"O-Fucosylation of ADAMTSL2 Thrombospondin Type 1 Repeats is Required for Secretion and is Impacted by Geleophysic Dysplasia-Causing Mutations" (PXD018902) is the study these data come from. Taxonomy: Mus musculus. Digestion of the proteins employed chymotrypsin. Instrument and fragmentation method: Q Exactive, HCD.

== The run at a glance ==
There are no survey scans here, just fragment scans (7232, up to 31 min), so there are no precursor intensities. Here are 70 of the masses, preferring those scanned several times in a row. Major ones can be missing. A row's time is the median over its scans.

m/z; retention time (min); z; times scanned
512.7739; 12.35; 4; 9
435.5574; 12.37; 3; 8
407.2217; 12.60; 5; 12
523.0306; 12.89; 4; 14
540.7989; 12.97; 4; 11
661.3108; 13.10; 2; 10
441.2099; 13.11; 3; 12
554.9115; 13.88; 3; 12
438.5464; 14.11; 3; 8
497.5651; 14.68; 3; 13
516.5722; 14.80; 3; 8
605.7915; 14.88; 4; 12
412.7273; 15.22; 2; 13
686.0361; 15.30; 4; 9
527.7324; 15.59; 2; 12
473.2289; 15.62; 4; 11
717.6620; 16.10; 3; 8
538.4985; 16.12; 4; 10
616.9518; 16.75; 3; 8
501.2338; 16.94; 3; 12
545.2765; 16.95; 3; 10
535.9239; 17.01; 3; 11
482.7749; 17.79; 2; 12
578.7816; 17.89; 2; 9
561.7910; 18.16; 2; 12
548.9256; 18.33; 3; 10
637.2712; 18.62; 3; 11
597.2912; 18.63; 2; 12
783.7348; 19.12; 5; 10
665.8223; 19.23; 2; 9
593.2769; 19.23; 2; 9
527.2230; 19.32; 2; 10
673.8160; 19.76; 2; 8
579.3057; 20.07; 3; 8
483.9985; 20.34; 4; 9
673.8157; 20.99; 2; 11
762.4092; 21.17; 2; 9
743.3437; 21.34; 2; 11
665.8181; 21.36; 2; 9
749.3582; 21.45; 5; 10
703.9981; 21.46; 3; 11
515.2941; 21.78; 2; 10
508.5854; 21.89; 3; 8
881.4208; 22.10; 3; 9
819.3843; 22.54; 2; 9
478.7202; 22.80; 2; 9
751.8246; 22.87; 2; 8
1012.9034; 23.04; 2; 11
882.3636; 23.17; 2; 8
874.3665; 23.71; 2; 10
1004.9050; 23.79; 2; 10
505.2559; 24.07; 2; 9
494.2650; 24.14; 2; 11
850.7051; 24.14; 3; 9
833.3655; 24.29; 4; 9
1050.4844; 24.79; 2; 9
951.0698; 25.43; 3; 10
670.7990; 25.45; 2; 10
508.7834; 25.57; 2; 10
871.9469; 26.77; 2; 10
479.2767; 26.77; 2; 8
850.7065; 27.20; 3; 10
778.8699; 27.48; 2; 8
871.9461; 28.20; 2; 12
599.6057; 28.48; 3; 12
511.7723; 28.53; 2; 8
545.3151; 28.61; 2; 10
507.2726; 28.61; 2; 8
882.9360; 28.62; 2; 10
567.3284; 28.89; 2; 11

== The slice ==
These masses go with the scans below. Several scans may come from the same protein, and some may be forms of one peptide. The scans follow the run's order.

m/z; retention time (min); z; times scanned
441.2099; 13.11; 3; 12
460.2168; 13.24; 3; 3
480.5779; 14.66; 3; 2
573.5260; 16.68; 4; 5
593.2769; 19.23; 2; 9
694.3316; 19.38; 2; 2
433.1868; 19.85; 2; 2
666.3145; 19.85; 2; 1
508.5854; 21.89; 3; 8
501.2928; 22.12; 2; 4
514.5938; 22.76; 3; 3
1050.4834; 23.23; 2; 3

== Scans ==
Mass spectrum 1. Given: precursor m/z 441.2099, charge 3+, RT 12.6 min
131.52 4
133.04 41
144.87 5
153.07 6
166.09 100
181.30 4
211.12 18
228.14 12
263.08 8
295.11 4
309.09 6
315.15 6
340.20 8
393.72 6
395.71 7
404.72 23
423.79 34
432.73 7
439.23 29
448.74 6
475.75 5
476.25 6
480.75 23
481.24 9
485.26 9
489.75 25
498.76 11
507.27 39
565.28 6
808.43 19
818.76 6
First choice: ARKPPEESTC[Carbamidomethyl]F
Conf.: very strong
Alternative assignments: none close
Fragment matches: 166.09 is y1 +F; 228.14 is b2 +AR; 340.20 is b6^2+; 808.43 is b7 +E; 404.72 is b7^2+; 498.76 is b9^2+ +ST; 211.12 is b2-NH3; 395.71 is b7-H2O^2+; 439.23 is b8-H2O^2+; 489.75 is b9-H2O^2+; 133.04 is imm(C(cam))

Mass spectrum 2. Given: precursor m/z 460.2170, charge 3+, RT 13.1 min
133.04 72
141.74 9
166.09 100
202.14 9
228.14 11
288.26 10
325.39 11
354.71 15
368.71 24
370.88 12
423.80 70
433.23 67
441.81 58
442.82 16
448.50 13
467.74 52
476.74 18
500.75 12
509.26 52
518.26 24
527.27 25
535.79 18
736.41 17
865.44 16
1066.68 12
Relative to scan 1, this peptide measures about 57.02 Da heavier. Recurring here: that scan's b2 and y1. Shifted by that mass, divided by the ion's charge: scan 1's b6^2+ to 368.71, b7 to 865.44, b7^2+ to 433.23, b9^2+ to 527.27.
First choice: ARK[Carbamidomethyl]PPEESTC[Carbamidomethyl]F
Conf.: weak
Alternative assignments: ARKPPE[Carbamidomethyl]ESTC[Carbamidomethyl]F [very weak]; [Carbamidomethyl]-ARKPPEESTC[Carbamidomethyl]F [very weak]
Fragment matches, taking the likeliest candidate: 166.09 is y1 +F; 228.14 is b2 +AR; 736.41 is b6; 368.71 is b6^2+; 865.44 is b7 +E; 433.23 is b7^2+; 476.74 is b8^2+ +S; 527.27 is b9^2+ +T; 467.74 is b8-H2O^2+; 518.26 is b9-H2O^2+; 133.04 is imm(C(cam))

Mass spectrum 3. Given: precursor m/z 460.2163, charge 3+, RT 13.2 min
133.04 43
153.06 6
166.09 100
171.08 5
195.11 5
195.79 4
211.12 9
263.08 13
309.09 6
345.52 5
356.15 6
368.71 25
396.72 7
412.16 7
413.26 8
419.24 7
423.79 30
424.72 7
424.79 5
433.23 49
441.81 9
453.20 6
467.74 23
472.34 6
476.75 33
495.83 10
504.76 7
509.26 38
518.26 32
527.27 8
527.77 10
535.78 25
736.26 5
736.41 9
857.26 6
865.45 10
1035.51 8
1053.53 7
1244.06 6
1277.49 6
Relative to scan 1, the neutral mass is about 57.02 Da heavier. The peaks in common include scan 1's y1. Moved by the same mass, divided by the ion's charge: scan 1's b6^2+ to 368.71, b7 to 865.45, b7^2+ to 433.23, b9^2+ to 527.27.
First choice: ARK[Carbamidomethyl]PPEESTC[Carbamidomethyl]F
Conf.: moderate
Alternative assignments: none close
Fragment matches: 166.09 is y1 +F; 413.26 is b3 +ARK[Carbamidomethyl]; 736.41 is b6 +PPE; 368.71 is b6^2+; 865.45 is b7 +E; 433.23 is b7^2+; 476.75 is b8^2+ +S; 1053.53 is b9 +T; 527.27 is b9^2+; 211.12 is b2-NH3; 424.72 is b7-NH3^2+; 467.74 is b8-H2O^2+; 1035.51 is b9-H2O; 518.26 is b9-H2O^2+; 195.11 is internal-PP; 356.15 is internal-PEE; 453.20 is internal-PPEE; 133.04 is imm(C(cam))

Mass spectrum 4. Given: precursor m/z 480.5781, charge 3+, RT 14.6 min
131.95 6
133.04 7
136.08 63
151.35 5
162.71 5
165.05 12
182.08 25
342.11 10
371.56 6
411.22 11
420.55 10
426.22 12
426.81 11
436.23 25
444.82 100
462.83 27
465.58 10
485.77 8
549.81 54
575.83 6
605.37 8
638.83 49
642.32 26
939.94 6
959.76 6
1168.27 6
First choice: GVGVRMRDVKC[Carbamidomethyl]Y
Conf.: strong
Alternative assignments: none close
Fragment matches: 182.08 is y1 +Y; 342.11 is y2 +C[Carbamidomethyl]; 642.32 is y10^2+; 436.23 is b8^2+; 485.77 is b9^2+ +V; 549.81 is b10^2+ +K; 133.04 is imm(C(cam)); 136.08 is imm(Y)

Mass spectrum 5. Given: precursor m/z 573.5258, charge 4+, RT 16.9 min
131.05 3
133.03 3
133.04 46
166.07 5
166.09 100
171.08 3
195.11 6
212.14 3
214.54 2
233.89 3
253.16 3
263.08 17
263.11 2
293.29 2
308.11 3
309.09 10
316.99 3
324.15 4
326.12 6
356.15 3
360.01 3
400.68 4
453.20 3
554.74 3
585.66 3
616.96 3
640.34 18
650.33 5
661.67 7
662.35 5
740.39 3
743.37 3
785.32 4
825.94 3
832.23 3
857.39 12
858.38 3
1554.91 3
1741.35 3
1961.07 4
First choice: IRSGPEC[Carbamidomethyl]GLARKPPEESTC[Carbamidomethyl]F
Conf.: strong
Alternative assignments: none close
Fragment matches: 166.09 is y1 +F; 326.12 is y2 +C[Carbamidomethyl]; 640.34 is b6; 400.68 is b7^2+ +C[Carbamidomethyl]; 857.39 is b8 +G; 308.11 is y2-H2O; 253.16 is b2-NH3; 195.11 is internal-PP; 324.15 is internal-PPE; 356.15 is internal-PEE; 453.20 is internal-PPEE; 133.04 is imm(C(cam))

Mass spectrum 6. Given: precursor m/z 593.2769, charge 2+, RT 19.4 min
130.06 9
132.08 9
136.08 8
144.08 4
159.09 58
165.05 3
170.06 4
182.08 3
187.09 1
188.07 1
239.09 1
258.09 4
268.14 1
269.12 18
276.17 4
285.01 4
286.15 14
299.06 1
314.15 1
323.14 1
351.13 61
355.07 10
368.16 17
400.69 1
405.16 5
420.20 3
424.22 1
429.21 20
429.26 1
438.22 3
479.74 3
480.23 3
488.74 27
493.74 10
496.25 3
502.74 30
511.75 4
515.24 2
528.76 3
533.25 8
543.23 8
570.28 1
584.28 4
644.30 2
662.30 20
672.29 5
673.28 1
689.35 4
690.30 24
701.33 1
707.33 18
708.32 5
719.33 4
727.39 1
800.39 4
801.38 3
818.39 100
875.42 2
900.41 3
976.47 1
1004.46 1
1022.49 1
First choice: ERPC[Carbamidomethyl]FKWY
Conf.: very strong
Alternative assignments: none close
Fragment matches: 182.08 is y1 +Y; 368.16 is y2 +W; 496.25 is y3 +K; 900.41 is y6 +PC[Carbamidomethyl]F; 528.76 is y7^2+ +R; 286.15 is b2 +ER; 543.23 is b4 +PC[Carbamidomethyl]; 690.30 is b5 +F; 818.39 is b6 +K; 1004.46 is b7 +W; 502.74 is b7^2+; 268.14 is b2-H2O; 269.12 is b2-NH3; 672.29 is b5-H2O; 673.28 is b5-NH3; 800.39 is b6-H2O; 801.38 is b6-NH3; 400.69 is b6-H2O^2+; 493.74 is b7-H2O^2+; 515.24 is a4; 662.30 is a5; 584.28 is precursor-H2O^2+; 258.09 is internal-PC[Carbamidomethyl]; 276.17 is internal-FK; 405.16 is internal-PC[Carbamidomethyl]F; 533.25 is internal-PC[Carbamidomethyl]FK; 719.33 is internal-PC[Carbamidomethyl]FKW; 136.08 is imm(Y); 159.09 is imm(W)

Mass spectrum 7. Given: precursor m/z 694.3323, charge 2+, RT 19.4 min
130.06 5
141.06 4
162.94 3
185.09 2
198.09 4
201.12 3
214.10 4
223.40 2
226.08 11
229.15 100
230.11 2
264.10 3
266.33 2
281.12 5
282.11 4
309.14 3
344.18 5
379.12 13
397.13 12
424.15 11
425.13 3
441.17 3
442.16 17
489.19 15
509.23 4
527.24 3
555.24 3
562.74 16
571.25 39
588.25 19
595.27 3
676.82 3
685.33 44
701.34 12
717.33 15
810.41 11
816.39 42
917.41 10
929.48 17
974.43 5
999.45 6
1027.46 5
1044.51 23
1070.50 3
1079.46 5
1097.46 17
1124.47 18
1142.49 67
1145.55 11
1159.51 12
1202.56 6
First choice: [Carbamidomethyl]-QGTDIVRGC[Carbamidomethyl]DPL
Conf.: very weak
Alternative assignments: none close
Fragment matches: 229.15 is y2 +PL; 344.18 is y3 +D; 717.33 is y6 +RGC[Carbamidomethyl]; 816.39 is y7 +V; 929.48 is y8 +I; 1044.51 is y9 +D; 1145.55 is y10 +T; 1202.56 is y11 +G; 1159.51 is b10; 226.08 is b2-NH3; 441.17 is b4-H2O; 442.16 is b4-NH3; 555.24 is b5-NH3; 810.41 is b7-NH3; 1027.46 is b9-NH3; 1142.49 is b10-NH3; 571.25 is b10-H2O^2+; 685.33 is precursor-H2O^2+; 489.19 is internal-RGC[Carbamidomethyl]D

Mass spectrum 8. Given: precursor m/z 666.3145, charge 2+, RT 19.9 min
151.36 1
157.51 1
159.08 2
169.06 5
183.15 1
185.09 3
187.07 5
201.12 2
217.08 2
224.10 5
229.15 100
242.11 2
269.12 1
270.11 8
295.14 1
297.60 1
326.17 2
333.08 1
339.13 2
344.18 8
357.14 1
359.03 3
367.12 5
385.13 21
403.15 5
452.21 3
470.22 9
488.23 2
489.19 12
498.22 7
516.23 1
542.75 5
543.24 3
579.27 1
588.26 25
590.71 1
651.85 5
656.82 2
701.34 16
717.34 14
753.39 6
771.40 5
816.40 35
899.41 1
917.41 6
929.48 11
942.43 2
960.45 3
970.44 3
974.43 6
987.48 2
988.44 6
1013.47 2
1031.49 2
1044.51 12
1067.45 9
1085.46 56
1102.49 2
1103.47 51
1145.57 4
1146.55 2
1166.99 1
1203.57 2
First choice: Q[Deamidated]GTDIVRGC[Carbamidomethyl]DPL
Conf.: very strong
Alternative assignments: none close
Fragment matches: 229.15 is y2 +PL; 344.18 is y3 +D; 717.34 is y6 +RGC[Carbamidomethyl]; 816.40 is y7 +V; 929.48 is y8 +I; 1044.51 is y9 +D; 1145.57 is y10 +T; 187.07 is b2 +Q[Deamidated]G; 403.15 is b4 +TD; 516.23 is b5 +I; 771.40 is b7 +VR; 988.44 is b9 +GC[Carbamidomethyl]; 1103.47 is b10 +D; 326.17 is y3-H2O; 169.06 is b2-H2O; 270.11 is b3-H2O; 385.13 is b4-H2O; 498.22 is b5-H2O; 753.39 is b7-H2O; 970.44 is b9-H2O; 1085.46 is b10-H2O; 543.24 is b10-H2O^2+; 159.08 is a2; 488.23 is a5; 960.45 is a9; 217.08 is internal-TD; 333.08 is internal-GC[Carbamidomethyl]D; 489.19 is internal-RGC[Carbamidomethyl]D

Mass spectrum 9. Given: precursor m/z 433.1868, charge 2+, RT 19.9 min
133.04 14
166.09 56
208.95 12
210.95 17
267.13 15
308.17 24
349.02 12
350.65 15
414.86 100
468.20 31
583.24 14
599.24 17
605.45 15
First choice: HGIC[Carbamidomethyl]MTF
Conf.: very strong
Alternative assignments: none close
Fragment matches: 166.09 is y1 +F; 267.13 is y2 +T; 308.17 is b3 +HGI; 468.20 is b4 +C[Carbamidomethyl]; 599.24 is b5 +M; 350.65 is b6^2+ +T; 133.04 is imm(C(cam))

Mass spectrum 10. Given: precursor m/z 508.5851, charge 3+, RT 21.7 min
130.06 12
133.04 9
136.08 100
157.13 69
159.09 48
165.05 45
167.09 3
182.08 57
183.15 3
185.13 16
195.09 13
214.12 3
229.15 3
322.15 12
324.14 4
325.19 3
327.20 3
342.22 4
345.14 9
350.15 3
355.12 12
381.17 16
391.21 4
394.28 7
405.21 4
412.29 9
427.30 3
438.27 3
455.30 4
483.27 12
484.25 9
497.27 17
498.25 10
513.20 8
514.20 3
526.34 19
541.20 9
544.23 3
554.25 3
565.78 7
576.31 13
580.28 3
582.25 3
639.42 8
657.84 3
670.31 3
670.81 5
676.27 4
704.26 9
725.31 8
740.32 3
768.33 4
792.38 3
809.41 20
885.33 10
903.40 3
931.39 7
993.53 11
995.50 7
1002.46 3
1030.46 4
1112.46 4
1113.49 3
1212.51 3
First choice: AIKVNLC[Carbamidomethyl]GHWYY
Conf.: very strong
Alternative assignments: none close
Fragment matches: 182.08 is y1 +Y; 345.14 is y2 +Y; 725.31 is y5 +GHW; 885.33 is y6 +C[Carbamidomethyl]; 1112.46 is y8 +NL; 670.31 is y10^2+ +KV; 185.13 is b2 +AI; 412.29 is b4 +KV; 526.34 is b5 +N; 639.42 is b6 +L; 993.53 is b9 +C[Carbamidomethyl]GH; 497.27 is b9^2+; 394.28 is b4-H2O; 157.13 is a2; 167.09 is internal-GH-CO; 195.09 is internal-GH; 214.12 is internal-VN; 322.15 is internal-WY-CO; 324.14 is internal-HW; 327.20 is internal-VNL; 342.22 is internal-KVN; 350.15 is internal-WY; 355.12 is internal-C[Carbamidomethyl]GH; 381.17 is internal-GHW; 455.30 is internal-IKVN; 541.20 is internal-C[Carbamidomethyl]GHW; 544.23 is internal-GHWY; 133.04 is imm(C(cam)); 136.08 is imm(Y); 159.09 is imm(W)

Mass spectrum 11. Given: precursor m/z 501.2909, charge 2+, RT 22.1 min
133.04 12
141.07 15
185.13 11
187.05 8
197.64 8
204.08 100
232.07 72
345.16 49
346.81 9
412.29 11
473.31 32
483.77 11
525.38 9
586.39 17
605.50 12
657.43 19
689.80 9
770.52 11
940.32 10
First choice: C[Carbamidomethyl]ALAIKVNL
Conf.: very strong
Alternative assignments: none close
Fragment matches: 473.31 is y4; 586.39 is y5 +I; 657.43 is y6 +A; 770.52 is y7 +L; 232.07 is b2 +C[Carbamidomethyl]A; 345.16 is b3 +L; 133.04 is a1; 204.08 is a2; 185.13 is internal-AL; 412.29 is internal-AIKV

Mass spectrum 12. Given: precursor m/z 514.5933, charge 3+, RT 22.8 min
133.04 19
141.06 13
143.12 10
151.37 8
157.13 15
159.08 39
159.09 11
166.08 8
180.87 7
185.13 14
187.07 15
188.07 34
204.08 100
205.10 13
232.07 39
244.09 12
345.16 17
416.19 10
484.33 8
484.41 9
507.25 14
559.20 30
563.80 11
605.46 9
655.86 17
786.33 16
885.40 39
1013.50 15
Compared with scan 11, this peptide measures about 540.19 Da heavier. The peaks in common include that scan's b2 and b3. Moved by the same mass: that scan's y4 to 1013.50 (y8 here).
First choice: C[Carbamidomethyl]ALAIKVNLC[Carbamidomethyl]GHW
Conf.: very strong
Alternative assignments: none close
Fragment matches: 205.10 is y1 +W; 559.20 is y4 +C[Carbamidomethyl]GH; 786.33 is y6 +NL; 885.40 is y7 +V; 1013.50 is y8 +K; 507.25 is y8^2+; 563.80 is y9^2+ +I; 655.86 is y11^2+ +LA; 232.07 is b2 +C[Carbamidomethyl]A; 345.16 is b3 +L; 416.19 is b4 +A; 133.04 is a1; 204.08 is a2; 157.13 is internal-AL-CO; 185.13 is internal-AL; 159.09 is imm(W)

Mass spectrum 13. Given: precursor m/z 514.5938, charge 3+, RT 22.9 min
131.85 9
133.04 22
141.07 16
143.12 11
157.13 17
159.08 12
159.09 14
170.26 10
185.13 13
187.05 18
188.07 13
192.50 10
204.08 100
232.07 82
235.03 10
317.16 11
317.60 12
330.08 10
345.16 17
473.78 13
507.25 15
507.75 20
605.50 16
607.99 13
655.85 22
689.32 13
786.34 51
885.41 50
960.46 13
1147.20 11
The same precursor as scan 12 and at about the same time. Recurring here: that scan's b2, b3, y6, y7, y8^2+ and y11^2+.
First choice: C[Carbamidomethyl]ALAIKVNLC[Carbamidomethyl]GHW
Conf.: strong
Alternative assignments: none close
Fragment matches: 786.34 is y6; 885.41 is y7 +V; 507.25 is y8^2+ +K; 655.85 is y11^2+ +LAI; 232.07 is b2 +C[Carbamidomethyl]A; 345.16 is b3 +L; 133.04 is a1; 204.08 is a2; 317.16 is a3; 157.13 is internal-AL-CO; 185.13 is internal-AL; 159.09 is imm(W)

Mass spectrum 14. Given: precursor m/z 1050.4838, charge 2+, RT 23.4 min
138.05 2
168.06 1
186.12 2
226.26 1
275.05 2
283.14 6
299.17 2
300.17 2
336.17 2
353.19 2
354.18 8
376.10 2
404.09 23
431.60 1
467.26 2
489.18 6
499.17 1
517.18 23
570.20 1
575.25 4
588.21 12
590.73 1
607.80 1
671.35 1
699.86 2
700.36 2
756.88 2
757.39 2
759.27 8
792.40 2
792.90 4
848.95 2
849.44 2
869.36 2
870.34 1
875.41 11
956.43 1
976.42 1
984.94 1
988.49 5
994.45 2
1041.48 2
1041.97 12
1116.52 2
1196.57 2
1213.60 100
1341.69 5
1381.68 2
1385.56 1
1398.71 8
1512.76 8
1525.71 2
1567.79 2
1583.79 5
First choice: C[Pyro-carbamidomethyl]MELANGKPQIRSGPEC[Carbamidomethyl]GL
Conf.: moderate
Alternative assignments: none close
Fragment matches: 575.25 is y5; 875.41 is y8 +RSG; 988.49 is y9 +I; 1213.60 is y11 +PQ; 1341.69 is y12 +K; 671.35 is y12^2+; 1398.71 is y13 +G; 699.86 is y13^2+; 1512.76 is y14 +N; 756.88 is y14^2+; 1583.79 is y15 +A; 792.40 is y15^2+; 848.95 is y16^2+ +L; 275.05 is b2 +C[Pyro-carbamidomethyl]M; 404.09 is b3 +E; 517.18 is b4 +L; 588.21 is b5 +A; 759.27 is b7 +NG; 1381.68 is b12; 1525.71 is b14 +SG; 956.43 is b17^2+ +PEC[Carbamidomethyl]; 984.94 is b18^2+ +G; 1196.57 is y11-NH3; 499.17 is b4-H2O; 570.20 is b5-H2O; 869.36 is b8-H2O; 870.34 is b8-NH3; 976.42 is b18-NH3^2+; 376.10 is a3; 489.18 is a4; 1041.48 is precursor-H2O^2+; 1041.97 is precursor-NH3^2+; 186.12 is internal-GK; 299.17 is internal-LAN; 300.17 is internal-NGK; 700.36 is y13^2+ 13C; 757.39 is y14^2+ 13C; 849.44 is y16^2+ 13C

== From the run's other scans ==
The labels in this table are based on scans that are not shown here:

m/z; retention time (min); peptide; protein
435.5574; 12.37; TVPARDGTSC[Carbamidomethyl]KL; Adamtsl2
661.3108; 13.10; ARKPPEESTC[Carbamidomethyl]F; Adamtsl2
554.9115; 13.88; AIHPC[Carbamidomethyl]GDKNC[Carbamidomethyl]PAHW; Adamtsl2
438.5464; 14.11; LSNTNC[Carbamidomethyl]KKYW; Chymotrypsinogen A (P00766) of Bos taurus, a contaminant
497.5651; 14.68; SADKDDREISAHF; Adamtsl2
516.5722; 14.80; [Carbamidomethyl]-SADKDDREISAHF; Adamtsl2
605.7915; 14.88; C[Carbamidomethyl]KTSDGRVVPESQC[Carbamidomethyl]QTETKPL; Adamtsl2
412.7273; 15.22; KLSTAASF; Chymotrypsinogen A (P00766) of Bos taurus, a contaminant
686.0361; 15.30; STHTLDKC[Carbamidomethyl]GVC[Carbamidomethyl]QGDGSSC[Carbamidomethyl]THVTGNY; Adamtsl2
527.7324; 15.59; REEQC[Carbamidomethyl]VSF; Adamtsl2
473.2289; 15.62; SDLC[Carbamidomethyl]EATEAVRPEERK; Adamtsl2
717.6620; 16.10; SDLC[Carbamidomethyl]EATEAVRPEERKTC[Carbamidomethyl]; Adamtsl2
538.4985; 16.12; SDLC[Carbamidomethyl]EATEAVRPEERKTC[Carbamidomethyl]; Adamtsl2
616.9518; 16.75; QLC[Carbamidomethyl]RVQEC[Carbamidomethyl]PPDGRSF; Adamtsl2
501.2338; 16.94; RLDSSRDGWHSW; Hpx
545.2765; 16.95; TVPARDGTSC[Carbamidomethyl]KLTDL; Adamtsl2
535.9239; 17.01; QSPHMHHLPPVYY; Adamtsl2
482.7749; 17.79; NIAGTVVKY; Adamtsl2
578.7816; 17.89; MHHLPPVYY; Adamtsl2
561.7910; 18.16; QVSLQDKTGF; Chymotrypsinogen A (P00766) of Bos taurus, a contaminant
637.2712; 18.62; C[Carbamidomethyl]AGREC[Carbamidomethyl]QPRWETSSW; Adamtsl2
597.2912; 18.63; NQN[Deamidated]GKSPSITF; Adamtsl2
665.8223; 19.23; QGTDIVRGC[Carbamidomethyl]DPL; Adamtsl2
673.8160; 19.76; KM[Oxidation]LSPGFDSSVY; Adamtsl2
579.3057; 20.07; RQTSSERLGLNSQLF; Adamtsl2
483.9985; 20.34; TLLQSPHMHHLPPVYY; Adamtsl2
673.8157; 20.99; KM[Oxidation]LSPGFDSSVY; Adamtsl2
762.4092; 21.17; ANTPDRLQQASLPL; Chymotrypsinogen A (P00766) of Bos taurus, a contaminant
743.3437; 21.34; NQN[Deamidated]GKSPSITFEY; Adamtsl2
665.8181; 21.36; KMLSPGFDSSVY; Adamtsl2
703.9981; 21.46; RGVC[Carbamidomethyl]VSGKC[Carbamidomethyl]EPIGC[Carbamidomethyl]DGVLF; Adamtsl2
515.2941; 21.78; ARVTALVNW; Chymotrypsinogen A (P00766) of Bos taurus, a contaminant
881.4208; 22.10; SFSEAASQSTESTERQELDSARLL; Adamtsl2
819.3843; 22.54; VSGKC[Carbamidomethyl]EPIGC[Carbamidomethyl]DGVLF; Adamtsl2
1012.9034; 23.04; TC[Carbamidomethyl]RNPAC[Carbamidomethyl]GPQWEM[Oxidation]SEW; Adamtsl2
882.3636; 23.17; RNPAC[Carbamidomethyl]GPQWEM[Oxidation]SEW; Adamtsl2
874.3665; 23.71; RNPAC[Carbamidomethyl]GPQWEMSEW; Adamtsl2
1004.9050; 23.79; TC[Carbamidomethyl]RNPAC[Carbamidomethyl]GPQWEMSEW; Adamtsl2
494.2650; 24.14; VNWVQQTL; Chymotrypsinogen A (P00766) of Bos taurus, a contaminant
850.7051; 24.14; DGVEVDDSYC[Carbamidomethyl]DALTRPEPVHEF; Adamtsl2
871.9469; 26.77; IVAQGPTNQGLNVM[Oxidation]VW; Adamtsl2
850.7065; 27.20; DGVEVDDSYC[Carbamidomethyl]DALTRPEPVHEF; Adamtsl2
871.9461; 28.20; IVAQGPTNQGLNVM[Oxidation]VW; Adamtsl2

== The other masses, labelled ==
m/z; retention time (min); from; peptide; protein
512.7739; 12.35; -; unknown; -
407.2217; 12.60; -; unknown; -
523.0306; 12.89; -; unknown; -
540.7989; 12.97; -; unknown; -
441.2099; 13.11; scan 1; ARKPPEESTC[Carbamidomethyl]F; Adamtsl2
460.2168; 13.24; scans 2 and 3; ARK[Carbamidomethyl]PPEESTC[Carbamidomethyl]F (uncertain); Adamtsl2, if the peptide is right
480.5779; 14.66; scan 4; GVGVRMRDVKC[Carbamidomethyl]Y; Adamtsl2
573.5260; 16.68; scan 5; IRSGPEC[Carbamidomethyl]GLARKPPEESTC[Carbamidomethyl]F; Adamtsl2
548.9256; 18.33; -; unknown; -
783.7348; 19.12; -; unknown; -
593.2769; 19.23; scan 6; ERPC[Carbamidomethyl]FKWY; Adamtsl2
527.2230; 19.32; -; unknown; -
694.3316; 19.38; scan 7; [Carbamidomethyl]-QGTDIVRGC[Carbamidomethyl]DPL (only a guess); Adamtsl2, if the peptide is right
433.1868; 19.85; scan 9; HGIC[Carbamidomethyl]MTF; -
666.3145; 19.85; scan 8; Q[Deamidated]GTDIVRGC[Carbamidomethyl]DPL; Adamtsl2
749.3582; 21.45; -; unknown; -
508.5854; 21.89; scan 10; AIKVNLC[Carbamidomethyl]GHWYY; Adamtsl2
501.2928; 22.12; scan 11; C[Carbamidomethyl]ALAIKVNL; Adamtsl2
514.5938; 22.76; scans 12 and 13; C[Carbamidomethyl]ALAIKVNLC[Carbamidomethyl]GHW; Adamtsl2
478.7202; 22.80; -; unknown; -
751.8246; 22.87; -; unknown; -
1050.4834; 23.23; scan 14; C[Pyro-carbamidomethyl]MELANGKPQIRSGPEC[Carbamidomethyl]GL (uncertain); Adamtsl2, if the peptide is right
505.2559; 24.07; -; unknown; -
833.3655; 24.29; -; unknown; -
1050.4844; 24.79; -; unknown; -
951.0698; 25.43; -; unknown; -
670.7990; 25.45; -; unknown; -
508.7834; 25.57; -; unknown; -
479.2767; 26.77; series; probably a PEG-type polymer or detergent, in a series with steps of C2H4O; -
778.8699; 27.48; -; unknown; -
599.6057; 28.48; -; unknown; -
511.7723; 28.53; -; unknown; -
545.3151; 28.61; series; probably a PEG-type polymer or detergent, in a series with steps of C2H4O; -
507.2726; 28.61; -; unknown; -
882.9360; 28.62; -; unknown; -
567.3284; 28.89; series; probably a PEG-type polymer or detergent, in a series with steps of C2H4O; -

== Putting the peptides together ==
- Scans 1, 4, 5, 6, 8, 10, 11, 12 and 13: 8 peptides of ADAMTS-like protein 2 (Adamtsl2, Q7TSK7). These scans cover residues 837-864, 876-899 and 930-944 of its 957 residues. Scans 2, 3, 7 and 14 may belong here too.